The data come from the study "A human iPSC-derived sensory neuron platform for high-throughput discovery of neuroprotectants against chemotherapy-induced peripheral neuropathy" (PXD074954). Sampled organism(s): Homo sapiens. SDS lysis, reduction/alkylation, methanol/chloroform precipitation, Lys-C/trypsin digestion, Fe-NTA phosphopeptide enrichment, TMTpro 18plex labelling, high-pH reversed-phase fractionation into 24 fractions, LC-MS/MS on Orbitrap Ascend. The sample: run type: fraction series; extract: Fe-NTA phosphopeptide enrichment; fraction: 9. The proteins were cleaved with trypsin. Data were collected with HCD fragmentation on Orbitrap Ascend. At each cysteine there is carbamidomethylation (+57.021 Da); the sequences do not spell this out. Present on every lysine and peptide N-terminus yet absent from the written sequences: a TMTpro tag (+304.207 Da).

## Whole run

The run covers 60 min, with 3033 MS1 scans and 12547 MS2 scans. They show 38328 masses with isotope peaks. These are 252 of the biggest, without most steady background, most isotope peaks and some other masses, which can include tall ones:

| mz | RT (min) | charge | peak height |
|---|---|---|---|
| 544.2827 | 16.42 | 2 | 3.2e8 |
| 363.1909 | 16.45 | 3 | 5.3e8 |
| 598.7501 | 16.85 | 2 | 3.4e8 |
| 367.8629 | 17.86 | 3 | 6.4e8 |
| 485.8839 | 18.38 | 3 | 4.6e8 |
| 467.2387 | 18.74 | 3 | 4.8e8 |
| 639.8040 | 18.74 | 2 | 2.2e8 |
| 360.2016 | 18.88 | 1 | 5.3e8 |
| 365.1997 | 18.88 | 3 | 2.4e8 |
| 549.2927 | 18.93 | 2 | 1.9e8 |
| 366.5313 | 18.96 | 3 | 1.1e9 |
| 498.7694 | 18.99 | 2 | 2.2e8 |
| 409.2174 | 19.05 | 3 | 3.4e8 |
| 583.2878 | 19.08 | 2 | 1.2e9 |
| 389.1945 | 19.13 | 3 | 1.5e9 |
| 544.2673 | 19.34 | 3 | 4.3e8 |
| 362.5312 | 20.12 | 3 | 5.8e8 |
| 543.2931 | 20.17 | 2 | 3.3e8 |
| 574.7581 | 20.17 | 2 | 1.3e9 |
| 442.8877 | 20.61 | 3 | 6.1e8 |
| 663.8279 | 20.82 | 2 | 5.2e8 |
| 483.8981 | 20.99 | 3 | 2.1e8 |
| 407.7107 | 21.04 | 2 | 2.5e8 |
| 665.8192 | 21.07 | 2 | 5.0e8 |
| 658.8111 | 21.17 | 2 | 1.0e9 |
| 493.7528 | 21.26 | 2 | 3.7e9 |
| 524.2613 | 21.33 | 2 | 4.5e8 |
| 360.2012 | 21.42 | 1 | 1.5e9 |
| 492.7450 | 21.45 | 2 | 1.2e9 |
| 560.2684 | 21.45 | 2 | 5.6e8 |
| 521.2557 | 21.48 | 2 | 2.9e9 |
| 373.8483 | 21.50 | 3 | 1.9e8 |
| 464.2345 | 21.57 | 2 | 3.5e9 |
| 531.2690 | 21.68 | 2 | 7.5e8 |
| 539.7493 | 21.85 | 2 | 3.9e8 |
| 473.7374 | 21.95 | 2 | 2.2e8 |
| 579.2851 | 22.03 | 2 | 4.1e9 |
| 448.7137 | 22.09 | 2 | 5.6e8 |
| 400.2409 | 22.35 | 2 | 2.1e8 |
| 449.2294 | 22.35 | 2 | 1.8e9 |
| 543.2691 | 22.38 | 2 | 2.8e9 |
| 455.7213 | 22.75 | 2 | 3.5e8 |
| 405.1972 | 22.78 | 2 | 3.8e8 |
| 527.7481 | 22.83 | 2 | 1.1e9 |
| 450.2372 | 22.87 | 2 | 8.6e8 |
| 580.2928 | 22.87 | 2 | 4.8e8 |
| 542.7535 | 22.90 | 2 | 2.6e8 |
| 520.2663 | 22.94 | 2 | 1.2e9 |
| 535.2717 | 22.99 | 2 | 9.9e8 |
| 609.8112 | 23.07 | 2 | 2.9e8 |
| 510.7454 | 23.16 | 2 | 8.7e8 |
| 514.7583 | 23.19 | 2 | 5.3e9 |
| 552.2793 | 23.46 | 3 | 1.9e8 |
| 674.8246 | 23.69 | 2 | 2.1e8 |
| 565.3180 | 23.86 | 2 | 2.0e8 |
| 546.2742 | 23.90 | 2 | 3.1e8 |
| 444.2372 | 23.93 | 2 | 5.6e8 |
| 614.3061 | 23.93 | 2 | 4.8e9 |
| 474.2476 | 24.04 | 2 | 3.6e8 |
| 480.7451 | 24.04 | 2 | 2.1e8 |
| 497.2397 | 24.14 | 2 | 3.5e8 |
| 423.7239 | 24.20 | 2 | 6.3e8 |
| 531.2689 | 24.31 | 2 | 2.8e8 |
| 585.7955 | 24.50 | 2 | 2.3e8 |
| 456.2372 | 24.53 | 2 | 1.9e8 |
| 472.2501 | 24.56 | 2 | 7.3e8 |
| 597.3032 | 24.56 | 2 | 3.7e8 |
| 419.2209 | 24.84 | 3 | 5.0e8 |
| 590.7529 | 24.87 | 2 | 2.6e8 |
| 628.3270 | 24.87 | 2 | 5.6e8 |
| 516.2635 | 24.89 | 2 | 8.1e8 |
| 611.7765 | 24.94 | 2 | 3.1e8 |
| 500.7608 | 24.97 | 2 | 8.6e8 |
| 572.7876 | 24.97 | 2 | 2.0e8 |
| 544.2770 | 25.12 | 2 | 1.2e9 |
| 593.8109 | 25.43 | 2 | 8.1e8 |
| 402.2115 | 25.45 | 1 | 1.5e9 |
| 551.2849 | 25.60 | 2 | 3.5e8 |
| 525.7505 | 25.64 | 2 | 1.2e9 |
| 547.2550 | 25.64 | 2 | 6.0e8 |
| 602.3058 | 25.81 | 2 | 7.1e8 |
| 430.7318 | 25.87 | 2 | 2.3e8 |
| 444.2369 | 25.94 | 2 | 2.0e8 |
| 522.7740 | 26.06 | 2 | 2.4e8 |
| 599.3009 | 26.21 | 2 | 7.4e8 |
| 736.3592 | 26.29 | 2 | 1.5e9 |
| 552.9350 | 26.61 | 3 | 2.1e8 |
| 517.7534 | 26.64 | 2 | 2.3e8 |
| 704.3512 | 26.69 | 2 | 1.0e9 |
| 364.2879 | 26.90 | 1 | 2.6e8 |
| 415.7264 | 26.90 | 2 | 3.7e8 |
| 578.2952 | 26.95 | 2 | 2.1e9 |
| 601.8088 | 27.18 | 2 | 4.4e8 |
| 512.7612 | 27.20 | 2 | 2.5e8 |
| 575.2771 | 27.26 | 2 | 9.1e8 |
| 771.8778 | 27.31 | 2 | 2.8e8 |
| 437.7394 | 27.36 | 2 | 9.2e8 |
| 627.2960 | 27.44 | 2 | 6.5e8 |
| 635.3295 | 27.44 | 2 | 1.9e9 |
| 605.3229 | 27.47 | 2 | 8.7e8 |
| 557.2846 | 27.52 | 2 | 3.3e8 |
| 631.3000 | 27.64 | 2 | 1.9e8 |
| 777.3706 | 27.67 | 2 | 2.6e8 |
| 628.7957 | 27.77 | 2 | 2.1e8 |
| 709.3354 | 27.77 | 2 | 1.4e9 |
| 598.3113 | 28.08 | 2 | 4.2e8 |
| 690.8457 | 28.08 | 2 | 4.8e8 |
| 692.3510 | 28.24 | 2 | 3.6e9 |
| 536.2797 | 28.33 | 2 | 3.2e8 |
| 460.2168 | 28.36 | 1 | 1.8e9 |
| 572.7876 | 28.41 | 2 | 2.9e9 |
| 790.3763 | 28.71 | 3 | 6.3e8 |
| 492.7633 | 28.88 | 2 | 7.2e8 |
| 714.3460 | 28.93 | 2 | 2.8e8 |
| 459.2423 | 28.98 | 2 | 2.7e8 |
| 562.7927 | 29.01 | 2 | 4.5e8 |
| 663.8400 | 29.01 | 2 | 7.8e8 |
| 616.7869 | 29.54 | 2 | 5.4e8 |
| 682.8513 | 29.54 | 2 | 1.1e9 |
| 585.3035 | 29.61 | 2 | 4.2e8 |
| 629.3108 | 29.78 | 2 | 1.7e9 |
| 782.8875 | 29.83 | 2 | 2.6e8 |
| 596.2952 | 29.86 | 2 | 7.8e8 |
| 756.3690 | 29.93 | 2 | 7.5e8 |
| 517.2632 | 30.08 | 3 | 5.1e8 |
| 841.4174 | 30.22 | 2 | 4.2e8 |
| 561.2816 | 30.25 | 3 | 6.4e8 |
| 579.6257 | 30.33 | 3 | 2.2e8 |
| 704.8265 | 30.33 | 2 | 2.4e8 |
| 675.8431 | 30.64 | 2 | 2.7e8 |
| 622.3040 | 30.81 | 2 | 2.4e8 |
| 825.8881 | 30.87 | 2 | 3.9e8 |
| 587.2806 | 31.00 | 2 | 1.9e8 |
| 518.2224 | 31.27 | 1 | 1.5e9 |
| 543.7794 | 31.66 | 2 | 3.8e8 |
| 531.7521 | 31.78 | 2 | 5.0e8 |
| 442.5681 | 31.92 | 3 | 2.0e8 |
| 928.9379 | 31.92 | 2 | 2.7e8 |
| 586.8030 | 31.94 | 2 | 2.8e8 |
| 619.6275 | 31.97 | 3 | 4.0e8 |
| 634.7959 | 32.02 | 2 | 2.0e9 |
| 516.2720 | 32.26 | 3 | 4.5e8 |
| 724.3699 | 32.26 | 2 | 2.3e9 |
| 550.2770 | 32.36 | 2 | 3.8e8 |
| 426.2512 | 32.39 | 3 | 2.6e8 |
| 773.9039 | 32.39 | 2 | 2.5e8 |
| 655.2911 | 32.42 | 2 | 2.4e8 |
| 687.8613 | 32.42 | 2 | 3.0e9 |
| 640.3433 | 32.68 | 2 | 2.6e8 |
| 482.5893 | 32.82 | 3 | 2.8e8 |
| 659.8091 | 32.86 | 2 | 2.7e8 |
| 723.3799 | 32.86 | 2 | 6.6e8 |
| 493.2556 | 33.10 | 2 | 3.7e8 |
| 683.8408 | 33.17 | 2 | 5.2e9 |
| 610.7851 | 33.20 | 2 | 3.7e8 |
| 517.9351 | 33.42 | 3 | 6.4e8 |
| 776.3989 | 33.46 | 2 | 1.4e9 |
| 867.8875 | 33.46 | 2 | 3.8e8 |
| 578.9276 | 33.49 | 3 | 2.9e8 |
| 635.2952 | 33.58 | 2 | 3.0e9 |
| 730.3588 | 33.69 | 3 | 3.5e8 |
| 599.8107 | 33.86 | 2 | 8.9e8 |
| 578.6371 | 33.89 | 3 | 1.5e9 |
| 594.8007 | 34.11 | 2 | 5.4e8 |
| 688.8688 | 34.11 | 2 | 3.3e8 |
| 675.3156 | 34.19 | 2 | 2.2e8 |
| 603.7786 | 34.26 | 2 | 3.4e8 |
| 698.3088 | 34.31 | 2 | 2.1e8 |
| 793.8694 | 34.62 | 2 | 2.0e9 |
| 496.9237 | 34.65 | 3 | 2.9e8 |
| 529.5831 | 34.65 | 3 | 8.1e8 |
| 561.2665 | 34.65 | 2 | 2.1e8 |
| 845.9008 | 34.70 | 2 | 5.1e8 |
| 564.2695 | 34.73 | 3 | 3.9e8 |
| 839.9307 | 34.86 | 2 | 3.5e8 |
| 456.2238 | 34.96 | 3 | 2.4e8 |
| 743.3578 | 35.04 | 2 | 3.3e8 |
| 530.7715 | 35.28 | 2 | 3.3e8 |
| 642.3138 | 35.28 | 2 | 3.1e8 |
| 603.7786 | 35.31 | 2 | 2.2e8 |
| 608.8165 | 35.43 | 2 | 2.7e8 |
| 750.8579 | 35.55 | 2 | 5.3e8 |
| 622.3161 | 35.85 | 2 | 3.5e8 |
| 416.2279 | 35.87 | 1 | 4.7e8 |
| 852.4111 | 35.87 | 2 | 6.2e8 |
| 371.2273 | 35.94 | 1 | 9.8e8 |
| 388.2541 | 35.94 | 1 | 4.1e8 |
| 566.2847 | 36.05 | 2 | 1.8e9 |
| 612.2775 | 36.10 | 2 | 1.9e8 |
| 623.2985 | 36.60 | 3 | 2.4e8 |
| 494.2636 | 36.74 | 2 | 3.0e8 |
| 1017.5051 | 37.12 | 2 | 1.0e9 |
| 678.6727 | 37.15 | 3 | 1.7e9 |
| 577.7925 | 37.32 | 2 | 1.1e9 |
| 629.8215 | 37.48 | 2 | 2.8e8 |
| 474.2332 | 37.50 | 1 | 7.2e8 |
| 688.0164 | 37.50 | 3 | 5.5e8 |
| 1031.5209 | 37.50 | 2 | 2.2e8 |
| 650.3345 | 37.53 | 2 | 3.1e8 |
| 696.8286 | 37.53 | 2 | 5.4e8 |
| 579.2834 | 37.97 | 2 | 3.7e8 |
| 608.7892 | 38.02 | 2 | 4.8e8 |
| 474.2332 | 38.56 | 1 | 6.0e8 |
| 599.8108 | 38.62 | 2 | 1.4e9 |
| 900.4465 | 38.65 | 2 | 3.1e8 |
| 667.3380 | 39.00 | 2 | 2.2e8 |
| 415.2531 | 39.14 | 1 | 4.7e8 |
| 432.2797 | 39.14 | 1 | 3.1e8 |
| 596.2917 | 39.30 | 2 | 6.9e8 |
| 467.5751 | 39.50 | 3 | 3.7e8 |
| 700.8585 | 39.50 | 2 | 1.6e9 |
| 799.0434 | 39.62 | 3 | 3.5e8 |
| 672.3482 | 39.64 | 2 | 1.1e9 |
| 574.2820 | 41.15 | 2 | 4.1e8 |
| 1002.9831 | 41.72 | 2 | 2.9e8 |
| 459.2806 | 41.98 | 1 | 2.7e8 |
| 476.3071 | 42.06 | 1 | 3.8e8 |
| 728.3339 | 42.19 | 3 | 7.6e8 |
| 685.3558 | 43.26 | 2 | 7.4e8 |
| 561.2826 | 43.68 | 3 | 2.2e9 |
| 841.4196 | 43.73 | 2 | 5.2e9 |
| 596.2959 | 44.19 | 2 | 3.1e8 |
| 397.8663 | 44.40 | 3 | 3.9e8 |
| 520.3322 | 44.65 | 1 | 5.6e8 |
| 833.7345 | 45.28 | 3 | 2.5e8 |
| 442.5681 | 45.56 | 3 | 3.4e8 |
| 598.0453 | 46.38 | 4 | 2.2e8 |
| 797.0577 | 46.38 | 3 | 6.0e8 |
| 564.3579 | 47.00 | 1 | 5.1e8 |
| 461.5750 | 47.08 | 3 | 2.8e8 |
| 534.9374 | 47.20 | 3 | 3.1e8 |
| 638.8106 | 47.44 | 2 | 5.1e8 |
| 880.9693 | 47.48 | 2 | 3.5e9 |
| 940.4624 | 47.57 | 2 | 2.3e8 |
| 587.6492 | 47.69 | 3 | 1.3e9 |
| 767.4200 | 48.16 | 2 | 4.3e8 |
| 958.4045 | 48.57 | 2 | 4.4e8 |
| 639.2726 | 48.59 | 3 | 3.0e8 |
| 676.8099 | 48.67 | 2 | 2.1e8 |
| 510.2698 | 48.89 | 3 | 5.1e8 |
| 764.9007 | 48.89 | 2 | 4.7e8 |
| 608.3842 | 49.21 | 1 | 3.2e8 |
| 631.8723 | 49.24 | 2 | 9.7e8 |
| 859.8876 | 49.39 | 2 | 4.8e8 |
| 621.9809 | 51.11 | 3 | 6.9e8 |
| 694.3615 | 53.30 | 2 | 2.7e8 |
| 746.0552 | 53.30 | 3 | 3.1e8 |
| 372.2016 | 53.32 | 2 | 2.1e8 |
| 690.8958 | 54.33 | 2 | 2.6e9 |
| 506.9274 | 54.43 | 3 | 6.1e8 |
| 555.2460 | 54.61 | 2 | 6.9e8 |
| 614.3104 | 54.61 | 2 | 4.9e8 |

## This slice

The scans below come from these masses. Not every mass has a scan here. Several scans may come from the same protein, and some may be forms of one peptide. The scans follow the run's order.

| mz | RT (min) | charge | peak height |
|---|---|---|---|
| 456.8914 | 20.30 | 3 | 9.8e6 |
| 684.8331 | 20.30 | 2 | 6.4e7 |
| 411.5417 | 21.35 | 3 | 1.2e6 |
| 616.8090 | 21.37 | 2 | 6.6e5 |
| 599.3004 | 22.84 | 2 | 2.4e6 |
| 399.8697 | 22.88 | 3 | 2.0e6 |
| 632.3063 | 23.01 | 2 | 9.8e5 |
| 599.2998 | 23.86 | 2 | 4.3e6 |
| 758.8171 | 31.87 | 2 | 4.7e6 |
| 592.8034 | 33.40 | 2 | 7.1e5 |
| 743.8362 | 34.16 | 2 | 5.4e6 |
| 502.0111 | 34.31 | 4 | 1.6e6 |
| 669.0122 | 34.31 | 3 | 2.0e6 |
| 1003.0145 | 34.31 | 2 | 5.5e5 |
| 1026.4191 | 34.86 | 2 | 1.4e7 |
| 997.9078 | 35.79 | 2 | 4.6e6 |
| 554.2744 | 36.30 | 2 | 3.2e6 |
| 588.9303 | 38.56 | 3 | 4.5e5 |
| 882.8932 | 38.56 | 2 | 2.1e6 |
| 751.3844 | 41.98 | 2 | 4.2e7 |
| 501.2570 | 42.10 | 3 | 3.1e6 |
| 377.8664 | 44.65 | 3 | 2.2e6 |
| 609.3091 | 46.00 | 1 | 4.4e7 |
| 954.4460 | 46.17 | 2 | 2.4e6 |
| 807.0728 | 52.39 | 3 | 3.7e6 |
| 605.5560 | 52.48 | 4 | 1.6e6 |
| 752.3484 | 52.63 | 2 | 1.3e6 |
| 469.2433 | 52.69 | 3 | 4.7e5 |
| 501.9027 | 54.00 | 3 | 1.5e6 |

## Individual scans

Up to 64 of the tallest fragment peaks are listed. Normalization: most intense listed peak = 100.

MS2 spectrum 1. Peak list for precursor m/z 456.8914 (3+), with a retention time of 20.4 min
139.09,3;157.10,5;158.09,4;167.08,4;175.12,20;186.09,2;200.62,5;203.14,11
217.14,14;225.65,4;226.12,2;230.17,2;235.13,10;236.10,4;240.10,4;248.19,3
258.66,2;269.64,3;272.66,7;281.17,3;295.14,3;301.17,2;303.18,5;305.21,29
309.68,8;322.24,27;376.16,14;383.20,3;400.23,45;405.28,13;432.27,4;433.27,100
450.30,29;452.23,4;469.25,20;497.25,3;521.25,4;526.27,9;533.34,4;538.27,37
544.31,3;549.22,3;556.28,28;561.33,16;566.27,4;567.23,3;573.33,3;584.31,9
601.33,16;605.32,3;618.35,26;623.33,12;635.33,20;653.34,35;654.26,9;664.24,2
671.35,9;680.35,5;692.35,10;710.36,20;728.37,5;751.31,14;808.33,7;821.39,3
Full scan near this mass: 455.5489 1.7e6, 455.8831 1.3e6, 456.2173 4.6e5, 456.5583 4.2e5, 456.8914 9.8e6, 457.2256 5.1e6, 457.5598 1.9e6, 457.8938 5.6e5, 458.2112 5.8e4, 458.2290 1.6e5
Peptide: QQGPSS[+79.9663]PQR
ID confidence: 0.99
Matched peaks:
y1-NH3	158.09
y1	175.12
int. QG	186.09
y3^2	200.62
int. PQ	226.12
y4-H3PO4^2	235.13
y2	303.18
intact tag	305.21
y6^2	376.16
y3-NH3	383.20
y3	400.23
a1	405.28
b1	433.27
y4-H3PO4	469.25
a2	533.34
b2-NH3	544.31
y4-H2O	549.22
y5-H3PO4	556.28
b2	561.33
y4	567.23
b3-NH3	601.33
b3	618.35
y6-H3PO4	653.34
y5	654.26
y7-H3PO4	710.36
y6	751.31
y7	808.33

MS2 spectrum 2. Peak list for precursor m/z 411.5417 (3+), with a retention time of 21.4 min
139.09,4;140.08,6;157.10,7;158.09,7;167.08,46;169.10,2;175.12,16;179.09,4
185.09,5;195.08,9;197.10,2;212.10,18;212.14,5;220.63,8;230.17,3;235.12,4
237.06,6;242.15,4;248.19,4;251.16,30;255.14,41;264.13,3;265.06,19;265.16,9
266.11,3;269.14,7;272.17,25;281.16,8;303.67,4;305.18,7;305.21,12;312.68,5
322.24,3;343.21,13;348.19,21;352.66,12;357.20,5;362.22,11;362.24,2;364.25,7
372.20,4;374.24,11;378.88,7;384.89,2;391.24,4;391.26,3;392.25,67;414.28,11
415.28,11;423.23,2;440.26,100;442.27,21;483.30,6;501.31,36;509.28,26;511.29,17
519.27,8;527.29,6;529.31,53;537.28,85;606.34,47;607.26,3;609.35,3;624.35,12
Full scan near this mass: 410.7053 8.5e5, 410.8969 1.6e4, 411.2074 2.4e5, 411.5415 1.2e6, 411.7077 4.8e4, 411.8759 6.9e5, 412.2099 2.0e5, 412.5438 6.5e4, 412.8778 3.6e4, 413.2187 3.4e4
Peptide: SHPS[+79.9663]PAPR
ID confidence: 0.99
Matched peaks:
y1-NH3	158.09
int. PA	169.10
y1	175.12
y4^2	220.63
int. HP	235.12
int. PS[+79.9663]-CO	237.06
y2-NH3	255.14
int. PS[+79.9663]	265.06
b2^2	265.16
y2	272.17
y6-H3PO4^2	303.67
intact tag	305.21
y3	343.21
b4-H3PO4^2	348.19
y6^2	352.66
a1	364.25
y7-H3PO4^2	372.20
prec-H3PO4^3	378.88
b1	392.25
y4-NH3	423.23
y4	440.26
a2	501.31
y5-H3PO4	509.28
b2-H2O	511.29
b2	529.31
y6-H3PO4	606.34
y5	607.26

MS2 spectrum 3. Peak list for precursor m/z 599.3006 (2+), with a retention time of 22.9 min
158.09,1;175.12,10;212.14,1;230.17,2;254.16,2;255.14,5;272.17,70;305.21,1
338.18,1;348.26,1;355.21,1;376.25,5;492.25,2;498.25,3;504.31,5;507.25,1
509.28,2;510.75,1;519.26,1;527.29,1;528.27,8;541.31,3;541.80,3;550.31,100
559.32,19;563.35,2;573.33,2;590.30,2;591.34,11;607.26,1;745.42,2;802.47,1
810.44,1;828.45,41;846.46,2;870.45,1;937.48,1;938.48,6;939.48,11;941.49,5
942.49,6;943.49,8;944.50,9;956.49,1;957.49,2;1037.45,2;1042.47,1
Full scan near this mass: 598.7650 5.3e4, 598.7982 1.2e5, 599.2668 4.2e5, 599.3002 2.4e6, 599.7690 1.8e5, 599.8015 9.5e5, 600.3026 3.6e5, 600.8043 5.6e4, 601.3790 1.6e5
Peptide: AQSPGT[+79.9663]PR
ID confidence: 0.99
Matched peaks:
y1-NH3	158.09
y1	175.12
y2-H2O	254.16
y2-NH3	255.14
y2	272.17
intact tag	305.21
a1	348.26
y3-H3PO4	355.21
b1	376.25
b2	504.31
y5-H3PO4	509.28
prec-H3PO4^2	550.31
a3	563.35
b3-H2O	573.33
prec-H2O^2	590.30
b3	591.34
y5	607.26
b5	745.42
b6-H3PO4	828.45

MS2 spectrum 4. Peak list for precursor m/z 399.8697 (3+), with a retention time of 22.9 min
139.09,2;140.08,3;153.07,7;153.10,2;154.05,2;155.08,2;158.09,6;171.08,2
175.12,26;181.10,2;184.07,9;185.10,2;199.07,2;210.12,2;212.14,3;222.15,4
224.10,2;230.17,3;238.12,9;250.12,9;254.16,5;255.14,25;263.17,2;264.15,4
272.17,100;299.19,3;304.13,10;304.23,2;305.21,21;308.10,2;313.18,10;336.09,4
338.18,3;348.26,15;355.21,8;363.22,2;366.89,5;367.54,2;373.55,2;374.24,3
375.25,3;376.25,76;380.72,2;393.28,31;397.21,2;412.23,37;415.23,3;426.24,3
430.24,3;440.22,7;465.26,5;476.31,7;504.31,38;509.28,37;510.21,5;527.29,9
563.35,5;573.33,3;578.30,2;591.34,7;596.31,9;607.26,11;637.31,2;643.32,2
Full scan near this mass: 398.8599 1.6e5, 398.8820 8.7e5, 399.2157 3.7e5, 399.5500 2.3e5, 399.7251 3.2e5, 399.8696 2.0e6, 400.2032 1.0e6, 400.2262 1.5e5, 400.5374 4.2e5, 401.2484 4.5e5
The same neutral mass as scan 3, in a different charge state and at about the same time. The peaks in common include scan 3's b1, b2, b3, y1, y2 and y5.
Peptide: AQSPGT[+79.9663]PR
ID confidence: 0.99
Matched peaks:
int. PG	155.08
y1-NH3	158.09
y1	175.12
y2-H2O	254.16
y2-NH3	255.14
y2	272.17
y5^2	304.13
intact tag	305.21
int. PGT[+79.9663]	336.09
a1	348.26
y3-H3PO4	355.21
b1	376.25
y4-H3PO4	412.23
a2	476.31
b2	504.31
y5-H3PO4	509.28
y4	510.21
a3	563.35
b3-H2O	573.33
b3	591.34
y6-H3PO4	596.31
y5	607.26

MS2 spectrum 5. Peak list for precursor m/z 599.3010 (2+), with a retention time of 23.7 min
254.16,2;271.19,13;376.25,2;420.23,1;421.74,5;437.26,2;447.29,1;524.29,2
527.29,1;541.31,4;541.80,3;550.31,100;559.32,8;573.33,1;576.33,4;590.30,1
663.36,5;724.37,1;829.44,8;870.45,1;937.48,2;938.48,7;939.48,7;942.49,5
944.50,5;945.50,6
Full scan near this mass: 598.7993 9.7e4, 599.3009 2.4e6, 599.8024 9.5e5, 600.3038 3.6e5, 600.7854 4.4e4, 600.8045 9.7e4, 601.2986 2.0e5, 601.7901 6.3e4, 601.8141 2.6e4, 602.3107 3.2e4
Peptide: AQS[+79.9663]PGTPR
ID confidence: 0.90
Matched peaks:
y2-H2O	254.16
b1	376.25
y5	527.29
prec-H3PO4^2	550.31
b3-H3PO4	573.33
prec-H2O^2	590.30
y7-H3PO4	724.37

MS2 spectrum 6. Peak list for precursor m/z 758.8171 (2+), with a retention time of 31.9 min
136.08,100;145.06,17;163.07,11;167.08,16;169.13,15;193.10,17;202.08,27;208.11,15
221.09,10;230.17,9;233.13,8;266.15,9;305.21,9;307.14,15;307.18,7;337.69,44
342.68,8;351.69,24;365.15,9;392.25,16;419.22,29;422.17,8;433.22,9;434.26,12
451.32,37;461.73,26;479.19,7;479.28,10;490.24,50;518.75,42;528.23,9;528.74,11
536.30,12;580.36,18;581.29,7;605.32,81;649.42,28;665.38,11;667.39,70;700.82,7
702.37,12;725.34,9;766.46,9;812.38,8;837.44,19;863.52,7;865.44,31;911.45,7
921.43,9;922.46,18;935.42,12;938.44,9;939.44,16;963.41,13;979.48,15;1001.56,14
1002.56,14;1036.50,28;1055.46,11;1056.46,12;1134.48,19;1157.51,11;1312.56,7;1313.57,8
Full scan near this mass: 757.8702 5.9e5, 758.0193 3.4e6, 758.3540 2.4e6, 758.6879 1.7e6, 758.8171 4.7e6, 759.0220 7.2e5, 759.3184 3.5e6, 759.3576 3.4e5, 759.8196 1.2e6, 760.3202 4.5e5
Peptide: SSGS[+79.9663]PYGGGYGSG
ID confidence: 0.99
Matched peaks:
Y immonium	136.08
y2-H2O	145.06
y2	163.07
y3-H2O	202.08
intact tag	305.21
y4-H2O	365.15
b1	392.25
y5-H2O	422.17
y6-H2O	479.19
b2	479.28
b3	536.30
b4-H3PO4	605.32
b5-H3PO4	702.37
b6-H3PO4	865.44
b7-H3PO4	922.46
a6	935.42
b6	963.41
b8-H3PO4	979.48
b9-H3PO4	1036.50
b9	1134.48

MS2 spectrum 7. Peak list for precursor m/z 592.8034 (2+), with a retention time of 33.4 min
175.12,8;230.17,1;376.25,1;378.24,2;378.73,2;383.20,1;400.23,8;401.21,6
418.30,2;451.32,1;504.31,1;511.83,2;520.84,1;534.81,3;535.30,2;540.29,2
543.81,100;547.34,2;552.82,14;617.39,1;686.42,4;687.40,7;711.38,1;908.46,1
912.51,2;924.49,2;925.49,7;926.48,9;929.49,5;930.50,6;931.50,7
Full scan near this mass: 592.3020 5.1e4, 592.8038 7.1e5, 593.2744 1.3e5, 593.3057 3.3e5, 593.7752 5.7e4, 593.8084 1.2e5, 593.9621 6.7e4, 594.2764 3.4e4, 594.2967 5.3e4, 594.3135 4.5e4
Peptide: IEAS[+79.9663]PQR
ID confidence: 0.98
Matched peaks:
y1	175.12
y3-NH3	383.20
y3	400.23
b1	418.30
y5-H3PO4	540.29
prec-H3PO4^2	543.81
b2	547.34
b4-H3PO4	687.40
b6-H3PO4	912.51

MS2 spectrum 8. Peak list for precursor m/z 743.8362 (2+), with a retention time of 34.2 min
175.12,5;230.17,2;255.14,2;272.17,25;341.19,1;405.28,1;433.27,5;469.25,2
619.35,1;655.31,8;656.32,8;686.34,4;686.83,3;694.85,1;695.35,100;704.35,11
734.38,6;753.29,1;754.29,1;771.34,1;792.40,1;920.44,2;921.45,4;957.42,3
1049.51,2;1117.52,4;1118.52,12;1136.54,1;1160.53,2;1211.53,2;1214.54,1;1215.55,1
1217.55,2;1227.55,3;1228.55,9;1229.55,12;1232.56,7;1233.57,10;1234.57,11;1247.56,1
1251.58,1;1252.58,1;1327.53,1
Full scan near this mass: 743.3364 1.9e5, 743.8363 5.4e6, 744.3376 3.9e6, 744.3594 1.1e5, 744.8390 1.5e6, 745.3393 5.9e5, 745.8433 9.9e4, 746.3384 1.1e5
Peptide: QWDGEQS[+79.9663]PR
ID confidence: 0.99
Matched peaks:
y1	175.12
y2-NH3	255.14
y2	272.17
y3-H3PO4	341.19
a1	405.28
b1	433.27
y4-H3PO4	469.25
b2	619.35
y6-H3PO4	655.31
prec-H3PO4^2	694.85
b3	734.38
y6	753.29
b5	920.44
b7-H3PO4	1117.52

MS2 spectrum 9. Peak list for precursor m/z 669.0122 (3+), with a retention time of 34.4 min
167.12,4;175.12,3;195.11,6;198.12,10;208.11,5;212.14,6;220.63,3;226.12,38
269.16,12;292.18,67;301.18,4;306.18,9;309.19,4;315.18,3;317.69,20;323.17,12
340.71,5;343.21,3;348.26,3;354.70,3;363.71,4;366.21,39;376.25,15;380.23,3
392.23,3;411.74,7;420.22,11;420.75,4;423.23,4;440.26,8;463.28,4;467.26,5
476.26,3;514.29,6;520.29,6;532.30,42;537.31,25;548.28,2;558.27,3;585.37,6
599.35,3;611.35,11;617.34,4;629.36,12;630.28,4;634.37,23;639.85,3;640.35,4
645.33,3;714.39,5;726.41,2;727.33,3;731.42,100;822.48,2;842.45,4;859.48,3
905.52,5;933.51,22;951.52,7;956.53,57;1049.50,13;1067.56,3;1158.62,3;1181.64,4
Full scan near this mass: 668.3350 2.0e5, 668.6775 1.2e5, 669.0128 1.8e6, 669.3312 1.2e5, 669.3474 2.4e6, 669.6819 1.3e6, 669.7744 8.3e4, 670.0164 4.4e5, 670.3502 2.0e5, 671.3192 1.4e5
Peptide: ASS[+79.9663]PPPQPQPPPPPAR
ID confidence: 0.98
Matched peaks:
int. PP-CO	167.12
y1	175.12
int. PP	195.11
int. PQ-CO	198.12
y4^2	220.63
int. PQ	226.12
y5^2	269.16
y6^2	317.69
int. PPQ	323.17
y3	343.21
a1	348.26
y7^2	366.21
b1	376.25
int. PPPQ	420.22
y4-NH3	423.23
y4	440.26
b2	463.28
y5-NH3	520.29
b3-H3PO4	532.30
y5	537.31
int. PPQPQ	548.28
y6-NH3	617.34
b4-H3PO4	629.36
b3	630.28
y6	634.37
y12^2	639.85
y12^2 M+1	640.35
int. PPPQPQ	645.33
y7-NH3	714.39
b5-H3PO4	726.41
b4	727.33
y7	731.42
y8-NH3	842.45
y8	859.48
b7-H3PO4	951.52
y9	956.53
b7	1049.50
y10-NH3	1067.56
y11	1181.64

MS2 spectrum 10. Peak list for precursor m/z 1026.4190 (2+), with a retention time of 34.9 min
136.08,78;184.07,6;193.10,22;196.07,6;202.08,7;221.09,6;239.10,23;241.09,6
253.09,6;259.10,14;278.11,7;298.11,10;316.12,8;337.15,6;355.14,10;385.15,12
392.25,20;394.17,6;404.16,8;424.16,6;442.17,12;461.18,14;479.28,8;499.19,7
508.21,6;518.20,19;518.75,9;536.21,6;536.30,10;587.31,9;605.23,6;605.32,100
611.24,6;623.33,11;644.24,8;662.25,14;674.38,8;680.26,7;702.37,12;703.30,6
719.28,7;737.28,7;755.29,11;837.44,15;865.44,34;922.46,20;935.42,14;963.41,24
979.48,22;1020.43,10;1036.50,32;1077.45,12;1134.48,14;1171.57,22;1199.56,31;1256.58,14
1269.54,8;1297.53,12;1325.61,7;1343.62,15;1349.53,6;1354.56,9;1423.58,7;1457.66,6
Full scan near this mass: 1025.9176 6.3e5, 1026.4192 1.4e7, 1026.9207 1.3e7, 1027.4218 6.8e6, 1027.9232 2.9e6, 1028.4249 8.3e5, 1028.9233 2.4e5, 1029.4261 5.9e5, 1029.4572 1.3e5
Against scan 6, this peptide measures about 535.20 Da heavier. Recurring here: that scan's b1, b2, b3, b6 and b9.
Peptide: SSGS[+79.9663]PYGGGYGSGGGSGGYG
ID confidence: 0.99
Matched peaks:
Y immonium	136.08
int. GSG-H2O	184.07
int. GSG	202.08
y2-H2O	221.09
y2	239.10
int. GSGG	259.10
y3-H2O	278.11
b1	392.25
b2	479.28
y7-H2O	536.21
b3	536.30
b4-H3PO4	605.32
y8	611.24
y9-H2O	680.26
b5-H3PO4	702.37
b4	703.30
y10-H2O	737.28
y10	755.29
b6-H3PO4	865.44
b7-H3PO4	922.46
a6	935.42
b6	963.41
b8-H3PO4	979.48
b7	1020.43
b9-H3PO4	1036.50
b8	1077.45
b9	1134.48
b10-H3PO4	1199.56
b11-H3PO4	1256.58
a10	1269.54
b10	1297.53
b12-H3PO4	1343.62
y16	1349.53
b11	1354.56
b12-H2O	1423.58
b14-H3PO4	1457.66

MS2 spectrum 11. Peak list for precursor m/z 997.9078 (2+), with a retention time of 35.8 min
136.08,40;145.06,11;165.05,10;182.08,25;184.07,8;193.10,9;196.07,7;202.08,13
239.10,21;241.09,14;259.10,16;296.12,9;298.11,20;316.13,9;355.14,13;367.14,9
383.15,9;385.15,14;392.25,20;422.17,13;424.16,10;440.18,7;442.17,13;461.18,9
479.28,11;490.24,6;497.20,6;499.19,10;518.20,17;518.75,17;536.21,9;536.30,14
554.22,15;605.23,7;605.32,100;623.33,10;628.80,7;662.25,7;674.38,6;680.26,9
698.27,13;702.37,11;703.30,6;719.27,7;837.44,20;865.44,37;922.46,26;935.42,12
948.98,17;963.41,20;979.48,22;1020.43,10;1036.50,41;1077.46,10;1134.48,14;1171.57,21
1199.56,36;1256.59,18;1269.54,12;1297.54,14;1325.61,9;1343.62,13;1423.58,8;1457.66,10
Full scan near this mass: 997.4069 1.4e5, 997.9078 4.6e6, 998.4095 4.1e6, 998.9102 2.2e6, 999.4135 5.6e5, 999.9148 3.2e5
Against scan 10, the neutral mass is about 57.02 Da lighter. Recurring here: that scan's b2, b3, b4, b6, b7, b8, b9 and b10. Moved by the same mass: scan 10's y2 to 182.08 (y1 here), y8 to 554.22 (y7 here), y10 to 698.27 (y9 here).
Peptide: SSGS[+79.9663]PYGGGYGSGGGSGGY
ID confidence: 0.99
Matched peaks:
Y immonium	136.08
int. SG	145.06
y1	182.08
int. GSG-H2O	184.07
int. GSG	202.08
y2	239.10
int. GSGG	259.10
y3	296.12
y4	383.15
b1	392.25
y5-H2O	422.17
y5	440.18
b2	479.28
y6	497.20
y7-H2O	536.21
b3	536.30
y7	554.22
b4-H3PO4	605.32
y9-H2O	680.26
y9	698.27
b5-H3PO4	702.37
b4	703.30
b6-H3PO4	865.44
b7-H3PO4	922.46
a6	935.42
b6	963.41
b8-H3PO4	979.48
b7	1020.43
b9-H3PO4	1036.50
b8	1077.46
b9	1134.48
b10-H3PO4	1199.56
b11-H3PO4	1256.59
a10	1269.54
b10	1297.54
b12-H3PO4	1343.62
b12-H2O	1423.58
b14-H3PO4	1457.66

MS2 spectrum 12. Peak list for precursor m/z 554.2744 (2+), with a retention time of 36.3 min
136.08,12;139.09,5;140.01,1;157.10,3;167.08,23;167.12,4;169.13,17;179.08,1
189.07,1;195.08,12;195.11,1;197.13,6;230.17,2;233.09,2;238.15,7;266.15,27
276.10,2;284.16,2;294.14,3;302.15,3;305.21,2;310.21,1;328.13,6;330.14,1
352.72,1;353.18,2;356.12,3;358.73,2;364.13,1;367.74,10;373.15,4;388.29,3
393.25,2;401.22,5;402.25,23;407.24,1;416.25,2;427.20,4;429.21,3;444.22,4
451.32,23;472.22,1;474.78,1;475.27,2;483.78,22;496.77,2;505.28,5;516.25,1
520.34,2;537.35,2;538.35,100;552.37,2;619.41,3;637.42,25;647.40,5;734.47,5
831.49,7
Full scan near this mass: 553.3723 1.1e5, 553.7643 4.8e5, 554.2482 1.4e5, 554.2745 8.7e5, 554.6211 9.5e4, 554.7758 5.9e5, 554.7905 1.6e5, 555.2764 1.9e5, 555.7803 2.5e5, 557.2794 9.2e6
Peptide: no reliable match

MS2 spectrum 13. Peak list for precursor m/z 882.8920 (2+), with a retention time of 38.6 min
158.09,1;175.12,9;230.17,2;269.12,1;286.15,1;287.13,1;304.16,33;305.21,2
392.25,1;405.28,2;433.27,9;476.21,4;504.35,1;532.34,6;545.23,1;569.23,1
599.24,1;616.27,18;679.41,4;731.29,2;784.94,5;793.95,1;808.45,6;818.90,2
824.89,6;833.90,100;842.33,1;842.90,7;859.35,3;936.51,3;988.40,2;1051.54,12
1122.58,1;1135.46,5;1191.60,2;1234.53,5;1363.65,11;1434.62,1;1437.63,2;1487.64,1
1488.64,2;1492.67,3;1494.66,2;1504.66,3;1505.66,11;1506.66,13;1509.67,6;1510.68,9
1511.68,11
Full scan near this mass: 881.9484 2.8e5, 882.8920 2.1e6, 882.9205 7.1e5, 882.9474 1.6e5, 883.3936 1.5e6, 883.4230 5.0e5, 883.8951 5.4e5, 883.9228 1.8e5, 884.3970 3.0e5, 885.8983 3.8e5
Peptide: QVFEQDAS[+79.9663]GDER
ID confidence: 0.99
Matched peaks:
y1-NH3	158.09
y1	175.12
y2-H2O	286.15
y2-NH3	287.13
y2	304.16
intact tag	305.21
a1	405.28
b1	433.27
y4	476.21
a2	504.35
b2	532.34
y5-H3PO4	545.23
y6-H3PO4	616.27
b3	679.41
y7-H3PO4	731.29
b4	808.45
prec-H3PO4^2	833.90
y8-H3PO4	859.35
b5	936.51
y9-H3PO4	988.40
b6	1051.54
b7	1122.58
y10-H3PO4	1135.46
b8-H3PO4	1191.60
y11-H3PO4	1234.53
b10-H3PO4	1363.65

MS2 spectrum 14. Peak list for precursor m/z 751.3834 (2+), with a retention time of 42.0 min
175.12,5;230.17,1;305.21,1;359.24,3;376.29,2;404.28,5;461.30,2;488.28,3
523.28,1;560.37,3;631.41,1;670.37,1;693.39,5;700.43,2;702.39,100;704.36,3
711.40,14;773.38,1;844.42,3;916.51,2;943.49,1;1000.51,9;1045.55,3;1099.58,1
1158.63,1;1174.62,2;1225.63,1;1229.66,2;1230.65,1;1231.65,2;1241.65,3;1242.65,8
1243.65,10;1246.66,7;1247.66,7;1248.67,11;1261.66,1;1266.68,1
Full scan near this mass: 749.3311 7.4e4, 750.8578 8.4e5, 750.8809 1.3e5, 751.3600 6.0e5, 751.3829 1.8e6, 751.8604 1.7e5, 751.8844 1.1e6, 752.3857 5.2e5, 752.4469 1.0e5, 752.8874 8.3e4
Peptide: VGVAS[+79.9663]SEELAR
ID confidence: 0.98
Matched peaks:
y1	175.12
intact tag	305.21
y3	359.24
a1	376.29
b1	404.28
b2	461.30
y4	488.28
b3	560.37
b4	631.41
b5-H3PO4	700.43
prec-H3PO4^2	702.39
y6	704.36
y7-H3PO4	773.38
y8-H3PO4	844.42
b7-H3PO4	916.51
y9-H3PO4	943.49
y10-H3PO4	1000.51
b8-H3PO4	1045.55
b9-H3PO4	1158.63
b10-H3PO4	1229.66

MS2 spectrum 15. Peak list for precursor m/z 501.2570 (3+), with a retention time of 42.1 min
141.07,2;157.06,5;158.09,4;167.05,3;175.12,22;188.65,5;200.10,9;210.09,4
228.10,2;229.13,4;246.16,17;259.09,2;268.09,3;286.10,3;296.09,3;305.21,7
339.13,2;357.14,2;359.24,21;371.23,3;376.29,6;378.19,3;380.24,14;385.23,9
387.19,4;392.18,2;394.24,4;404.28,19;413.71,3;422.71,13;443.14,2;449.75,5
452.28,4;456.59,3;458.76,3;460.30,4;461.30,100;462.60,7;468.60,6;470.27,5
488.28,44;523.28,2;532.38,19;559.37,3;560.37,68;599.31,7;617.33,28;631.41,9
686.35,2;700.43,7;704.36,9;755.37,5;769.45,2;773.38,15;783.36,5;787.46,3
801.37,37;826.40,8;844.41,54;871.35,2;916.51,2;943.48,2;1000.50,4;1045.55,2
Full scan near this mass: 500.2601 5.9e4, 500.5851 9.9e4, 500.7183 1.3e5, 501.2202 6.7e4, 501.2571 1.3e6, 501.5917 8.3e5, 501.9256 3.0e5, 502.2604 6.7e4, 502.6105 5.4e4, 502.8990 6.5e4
Same neutral mass as scan 14, in a different charge state and at about the same time. Shared peaks include that scan's b1, b2, b3, b4, y1, y3, y4 and y6.
Peptide: VGVAS[+79.9663]SEELAR
ID confidence: 0.95
Matched peaks:
y1-NH3	158.09
y1	175.12
y2-NH3	229.13
y2	246.16
int. EE	259.09
intact tag	305.21
y3	359.24
a1	376.29
y7-H3PO4^2	387.19
b1	404.28
y8-H3PO4^2	422.71
b2	461.30
prec-H3PO4^3	468.60
y4-H2O	470.27
y4	488.28
a3	532.38
b3	560.37
y5-H2O	599.31
y5	617.33
b4	631.41
y6-H2O	686.35
b5-H3PO4	700.43
y6	704.36
y7-H3PO4	773.38
b6-H3PO4	787.46
y8-H3PO4	844.41
y7	871.35
b7-H3PO4	916.51
y9-H3PO4	943.48
y10-H3PO4	1000.50
b8-H3PO4	1045.55

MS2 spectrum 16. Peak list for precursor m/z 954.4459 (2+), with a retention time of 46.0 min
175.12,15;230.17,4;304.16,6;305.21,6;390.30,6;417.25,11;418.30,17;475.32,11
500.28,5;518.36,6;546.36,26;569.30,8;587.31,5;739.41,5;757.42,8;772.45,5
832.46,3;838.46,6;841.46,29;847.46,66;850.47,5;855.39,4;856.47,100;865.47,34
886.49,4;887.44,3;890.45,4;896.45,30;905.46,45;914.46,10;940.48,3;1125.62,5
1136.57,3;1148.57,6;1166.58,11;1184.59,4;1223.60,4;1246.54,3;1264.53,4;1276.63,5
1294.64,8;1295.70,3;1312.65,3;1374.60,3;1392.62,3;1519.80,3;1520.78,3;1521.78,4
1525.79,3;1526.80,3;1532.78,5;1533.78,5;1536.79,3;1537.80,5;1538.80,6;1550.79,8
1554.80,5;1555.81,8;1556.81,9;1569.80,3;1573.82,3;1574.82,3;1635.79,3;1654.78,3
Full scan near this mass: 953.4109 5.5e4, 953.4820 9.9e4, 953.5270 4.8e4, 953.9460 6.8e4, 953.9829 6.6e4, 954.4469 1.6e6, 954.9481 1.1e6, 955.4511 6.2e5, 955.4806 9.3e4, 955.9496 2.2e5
Peptide: LGAPENS[+79.9663]GIST[+79.9663]LER
ID confidence: 0.95
Alternatives: LGAPENS[+79.9663]GIS[+79.9663]TLER (0.05)
Localization is not certain.
Matched peaks (first sequence):
y1	175.12
y2	304.16
intact tag	305.21
a1	390.30
y3	417.25
b1	418.30
b2	475.32
y4-H3PO4	500.28
a3	518.36
b3	546.36
y5-H3PO4	587.31
y7-H3PO4	757.42
b5	772.45
y7	855.39
b6	886.49
prec-H3PO4^2	905.46
b9-H3PO4	1125.62
b9	1223.60
y13-H3PO4	1392.62
b13-H3PO4	1635.79

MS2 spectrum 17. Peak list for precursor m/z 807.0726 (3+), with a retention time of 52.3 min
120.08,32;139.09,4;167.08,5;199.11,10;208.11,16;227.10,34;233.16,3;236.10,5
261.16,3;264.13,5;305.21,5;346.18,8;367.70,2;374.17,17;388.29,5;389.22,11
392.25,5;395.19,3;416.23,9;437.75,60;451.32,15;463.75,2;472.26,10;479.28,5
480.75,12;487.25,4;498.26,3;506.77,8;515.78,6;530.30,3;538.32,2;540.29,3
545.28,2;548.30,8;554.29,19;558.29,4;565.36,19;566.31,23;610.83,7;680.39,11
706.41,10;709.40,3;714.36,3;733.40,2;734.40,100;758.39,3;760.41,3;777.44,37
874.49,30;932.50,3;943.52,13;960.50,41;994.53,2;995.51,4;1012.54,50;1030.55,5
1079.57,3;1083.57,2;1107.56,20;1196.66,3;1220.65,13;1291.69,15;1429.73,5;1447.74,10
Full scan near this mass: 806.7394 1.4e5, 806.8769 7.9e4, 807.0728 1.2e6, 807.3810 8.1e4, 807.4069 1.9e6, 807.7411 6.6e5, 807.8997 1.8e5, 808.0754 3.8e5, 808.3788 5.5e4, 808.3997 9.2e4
Peptide: SSSPAPEFLASS[+79.9663]PPDNK
ID confidence: 0.99
Matched peaks:
F immonium	120.08
int. PE-CO	199.11
int. PE	227.10
int. FL-CO	233.16
int. FL	261.16
intact tag	305.21
int. PEF	374.17
y4^2	389.22
b1	392.25
int. PAPE	395.19
y5^2	437.75
y1	451.32
y6-H3PO4^2	472.26
b2	479.28
int. PEFL	487.25
y7-H3PO4^2	515.78
a3	538.32
b3-H2O	548.30
int. PEFLA	558.29
y2	565.36
b3	566.31
y3	680.39
a5	706.41
b5	734.40
y4-NH3	760.41
y4	777.44
y5	874.49
a7	932.50
y6-H3PO4	943.52
b7	960.50
y7-H3PO4	1030.55
a8	1079.57
b8	1107.56
b9	1220.65
b10	1291.69
b12-H3PO4	1447.74

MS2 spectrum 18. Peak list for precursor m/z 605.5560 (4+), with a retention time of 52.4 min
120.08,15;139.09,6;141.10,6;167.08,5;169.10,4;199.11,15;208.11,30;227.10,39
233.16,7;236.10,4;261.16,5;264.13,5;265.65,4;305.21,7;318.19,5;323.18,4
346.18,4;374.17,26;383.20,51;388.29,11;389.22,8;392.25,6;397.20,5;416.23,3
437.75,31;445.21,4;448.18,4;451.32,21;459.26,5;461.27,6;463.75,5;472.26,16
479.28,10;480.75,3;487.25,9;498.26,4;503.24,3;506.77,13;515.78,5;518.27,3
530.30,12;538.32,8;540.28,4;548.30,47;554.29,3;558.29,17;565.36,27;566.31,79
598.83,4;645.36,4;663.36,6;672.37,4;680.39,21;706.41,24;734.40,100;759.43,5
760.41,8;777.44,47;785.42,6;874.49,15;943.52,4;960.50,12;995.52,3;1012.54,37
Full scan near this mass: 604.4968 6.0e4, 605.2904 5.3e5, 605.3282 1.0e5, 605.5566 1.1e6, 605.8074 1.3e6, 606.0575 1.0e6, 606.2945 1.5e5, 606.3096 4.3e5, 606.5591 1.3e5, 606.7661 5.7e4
The same neutral mass as scan 17, in a different charge state and at about the same time. Shared peaks include that scan's b7, y1, y2, y3, y4, y4^2, y5 and y5^2.
Peptide: SSSPAPEFLASS[+79.9663]PPDNK
ID confidence: 0.99
Matched peaks:
F immonium	120.08
int. PA-CO	141.10
int. PA	169.10
int. PE-CO	199.11
int. PE	227.10
int. FL-CO	233.16
int. FL	261.16
intact tag	305.21
int. PEF	374.17
y4^2	389.22
b1	392.25
y5^2	437.75
int. APEF	445.21
y1	451.32
b2-H2O	461.27
y6-H3PO4^2	472.26
b2	479.28
int. PEFL	487.25
y7-H3PO4^2	515.78
a3	538.32
b3-H2O	548.30
int. PEFLA	558.29
y2	565.36
b3	566.31
b4-H2O	645.36
b4	663.36
y3	680.39
a5	706.41
b5	734.40
y4-H2O	759.43
y4-NH3	760.41
y4	777.44
y5	874.49
y6-H3PO4	943.52
b7	960.50

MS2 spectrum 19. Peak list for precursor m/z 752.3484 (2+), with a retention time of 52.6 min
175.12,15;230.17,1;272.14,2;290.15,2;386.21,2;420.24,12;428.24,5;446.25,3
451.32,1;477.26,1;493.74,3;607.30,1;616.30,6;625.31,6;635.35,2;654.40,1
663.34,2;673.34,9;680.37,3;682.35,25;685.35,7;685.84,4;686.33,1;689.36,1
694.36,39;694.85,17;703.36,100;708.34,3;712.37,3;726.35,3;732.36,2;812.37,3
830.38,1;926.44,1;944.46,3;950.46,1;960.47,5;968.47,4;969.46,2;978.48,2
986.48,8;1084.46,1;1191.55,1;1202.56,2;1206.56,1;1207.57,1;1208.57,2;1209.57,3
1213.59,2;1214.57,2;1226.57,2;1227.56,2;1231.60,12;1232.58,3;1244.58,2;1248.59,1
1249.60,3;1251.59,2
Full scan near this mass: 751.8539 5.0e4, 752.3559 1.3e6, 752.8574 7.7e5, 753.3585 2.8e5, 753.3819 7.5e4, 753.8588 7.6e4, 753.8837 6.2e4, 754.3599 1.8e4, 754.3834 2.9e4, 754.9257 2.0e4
Peptide: DGWS[+79.9663]LDRDR
ID confidence: 0.99
Matched peaks:
y1	175.12
y2-H2O	272.14
y2	290.15
b1	420.24
y3-H2O	428.24
y3	446.25
b2	477.26
y8-H3PO4^2	493.74
b8-H3PO4^2	616.30
a3	635.35
b3	663.34
prec-H3PO4^2	703.36
b4-H3PO4	732.36
b6-H3PO4	960.47
y8-H3PO4	986.48
y8	1084.46
b8-H3PO4	1231.60

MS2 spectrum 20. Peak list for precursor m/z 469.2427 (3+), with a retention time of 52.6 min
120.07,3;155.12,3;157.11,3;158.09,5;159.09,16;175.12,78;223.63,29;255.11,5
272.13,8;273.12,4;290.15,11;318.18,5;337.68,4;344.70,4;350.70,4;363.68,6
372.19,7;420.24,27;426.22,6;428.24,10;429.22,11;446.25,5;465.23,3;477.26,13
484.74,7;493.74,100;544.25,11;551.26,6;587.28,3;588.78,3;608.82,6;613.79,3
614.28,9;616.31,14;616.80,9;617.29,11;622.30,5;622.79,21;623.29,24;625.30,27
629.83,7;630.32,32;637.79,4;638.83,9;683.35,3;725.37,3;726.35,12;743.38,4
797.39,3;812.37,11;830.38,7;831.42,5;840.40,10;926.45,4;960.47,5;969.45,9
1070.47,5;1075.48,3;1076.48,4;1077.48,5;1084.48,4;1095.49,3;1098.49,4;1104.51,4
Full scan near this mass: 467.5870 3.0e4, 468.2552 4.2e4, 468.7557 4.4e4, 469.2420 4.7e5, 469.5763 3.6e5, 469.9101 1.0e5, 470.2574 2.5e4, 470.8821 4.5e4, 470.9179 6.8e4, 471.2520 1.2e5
Relative to scan 19, this peptide measures about 97.98 Da lighter. Shared peaks include that scan's b1, b2, y1, y2 and y3.
Peptide: DGWS[-18.0106]LDRDR
ID confidence: 0.90
Matched peaks:
y1-H2O	157.11
y1-NH3	158.09
W immonium	159.09
y1	175.12
y3^2	223.63
y2-H2O	272.13
y2-NH3	273.12
y2	290.15
y5^2	337.68
y6-NH3^2	363.68
y6^2	372.19
b1	420.24
y3-H2O	428.24
y3-NH3	429.22
y3	446.25
y7^2	465.23
b2	477.26
y8-H2O^2	484.74
y8^2	493.74
y4-NH3	544.25
b8^2	616.31
y6-H2O	725.37
y6-NH3	726.35
y6	743.38
b6	960.47
y8-NH3	969.45

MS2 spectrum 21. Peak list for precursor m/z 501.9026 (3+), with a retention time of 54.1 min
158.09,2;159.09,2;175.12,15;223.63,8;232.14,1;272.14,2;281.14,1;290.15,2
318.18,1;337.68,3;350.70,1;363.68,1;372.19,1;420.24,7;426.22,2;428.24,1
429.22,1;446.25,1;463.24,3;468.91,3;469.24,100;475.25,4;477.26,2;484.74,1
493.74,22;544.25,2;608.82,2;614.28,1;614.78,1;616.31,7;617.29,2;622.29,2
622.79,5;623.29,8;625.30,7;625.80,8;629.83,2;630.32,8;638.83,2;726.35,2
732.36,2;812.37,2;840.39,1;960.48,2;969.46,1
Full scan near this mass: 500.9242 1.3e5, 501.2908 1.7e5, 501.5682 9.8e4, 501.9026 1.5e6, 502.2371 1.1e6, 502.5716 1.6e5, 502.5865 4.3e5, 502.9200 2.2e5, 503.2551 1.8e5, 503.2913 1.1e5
Same neutral mass as scan 19, at another charge. Shared peaks include scan 19's b1, b2, y1, y2 and y3.
Peptide: DGWS[+79.9663]LDRDR
ID confidence: 0.99
Matched peaks:
y1-NH3	158.09
W immonium	159.09
y1	175.12
y3^2	223.63
y2-H2O	272.14
y4^2	281.14
y2	290.15
y5^2	337.68
y6-H3PO4^2	372.19
b1	420.24
y3-H2O	428.24
y3-NH3	429.22
y3	446.25
prec-H3PO4^3	469.24
b2	477.26
y8-H3PO4^2	493.74
y4-NH3	544.25
b8-H3PO4^2	616.31
b4-H3PO4	732.36
b6-H3PO4	960.48

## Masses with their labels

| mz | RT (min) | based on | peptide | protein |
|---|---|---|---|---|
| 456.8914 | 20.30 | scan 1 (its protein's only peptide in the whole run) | QQGPSS[+79.9663]PQR | MAPKBP1 (rests on one peptide) |
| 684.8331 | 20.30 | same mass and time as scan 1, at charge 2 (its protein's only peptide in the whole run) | QQGPSS[+79.9663]PQR | MAPKBP1 (rests on one peptide) |
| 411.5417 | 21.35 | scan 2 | SHPS[+79.9663]PAPR | FARP1 |
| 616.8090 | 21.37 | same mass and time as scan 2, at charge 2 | SHPS[+79.9663]PAPR | FARP1 |
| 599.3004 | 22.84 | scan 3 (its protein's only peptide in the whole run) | AQSPGT[+79.9663]PR | KANK1 (rests on one peptide) |
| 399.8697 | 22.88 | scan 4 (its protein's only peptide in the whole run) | AQSPGT[+79.9663]PR | KANK1 (rests on one peptide) |
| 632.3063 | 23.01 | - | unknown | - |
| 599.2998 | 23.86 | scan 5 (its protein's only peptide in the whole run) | AQS[+79.9663]PGTPR | KANK1 (rests on one peptide) |
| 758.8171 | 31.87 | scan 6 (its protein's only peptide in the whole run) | SSGS[+79.9663]PYGGGYGSG | HNRNPA3 (rests on one peptide) |
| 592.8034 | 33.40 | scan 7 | IEAS[+79.9663]PQR | MBD5 |
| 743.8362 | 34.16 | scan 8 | QWDGEQS[+79.9663]PR | MBD5 |
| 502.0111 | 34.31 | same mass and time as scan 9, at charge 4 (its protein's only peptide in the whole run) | ASS[+79.9663]PPPQPQPPPPPAR | PLEKHG2 (rests on one peptide) |
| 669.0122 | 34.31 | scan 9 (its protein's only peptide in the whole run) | ASS[+79.9663]PPPQPQPPPPPAR | PLEKHG2 (rests on one peptide) |
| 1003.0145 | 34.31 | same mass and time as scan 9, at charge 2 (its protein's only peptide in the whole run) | ASS[+79.9663]PPPQPQPPPPPAR | PLEKHG2 (rests on one peptide) |
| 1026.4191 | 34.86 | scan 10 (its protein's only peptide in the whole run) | SSGS[+79.9663]PYGGGYGSGGGSGGYG | HNRNPA3 (rests on one peptide) |
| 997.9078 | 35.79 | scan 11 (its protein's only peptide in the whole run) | SSGS[+79.9663]PYGGGYGSGGGSGGY | HNRNPA3 (rests on one peptide) |
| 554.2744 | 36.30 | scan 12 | unknown | - |
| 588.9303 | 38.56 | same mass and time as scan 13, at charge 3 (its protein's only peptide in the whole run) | QVFEQDAS[+79.9663]GDER | DOCK6 (rests on one peptide) |
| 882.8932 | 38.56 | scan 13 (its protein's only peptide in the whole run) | QVFEQDAS[+79.9663]GDER | DOCK6 (rests on one peptide) |
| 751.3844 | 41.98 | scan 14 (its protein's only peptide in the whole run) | VGVAS[+79.9663]SEELAR | SNAP29 (rests on one peptide) |
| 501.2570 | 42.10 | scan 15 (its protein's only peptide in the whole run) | VGVAS[+79.9663]SEELAR | SNAP29 (rests on one peptide) |
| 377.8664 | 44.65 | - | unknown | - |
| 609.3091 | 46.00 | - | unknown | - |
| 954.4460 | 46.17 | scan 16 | LGAPENS[+79.9663]GIST[+79.9663]LER (site uncertain) | FARP1 |
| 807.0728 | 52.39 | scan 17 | SSSPAPEFLASS[+79.9663]PPDNK | FARP1 |
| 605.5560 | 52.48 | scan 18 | SSSPAPEFLASS[+79.9663]PPDNK | FARP1 |
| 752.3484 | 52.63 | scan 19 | DGWS[+79.9663]LDRDR | RBM15 |
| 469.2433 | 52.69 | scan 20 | DGWS[-18.0106]LDRDR | RBM15 |
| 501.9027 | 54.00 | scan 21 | DGWS[+79.9663]LDRDR | RBM15 |

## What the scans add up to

- Scans 2, 16, 17 and 18: 3 peptides of FERM, ARHGEF and pleckstrin domain-containing protein 1 (FARP1, Q9Y4F1). These scans cover residues 14-27, 424-431 and 861-877 of its 1045 residues.
- Scans 6, 10 and 11: 3 peptides of Heterogeneous nuclear ribonucleoprotein A3 (HNRNPA3, P51991). These scans cover residues 355-374 of its 378 residues.
- Scans 7 and 8: 2 peptides of Methyl-CpG-binding domain protein 5 (MBD5, Q9P267). These scans cover residues 453-459 and 1196-1204 of its 1494 residues.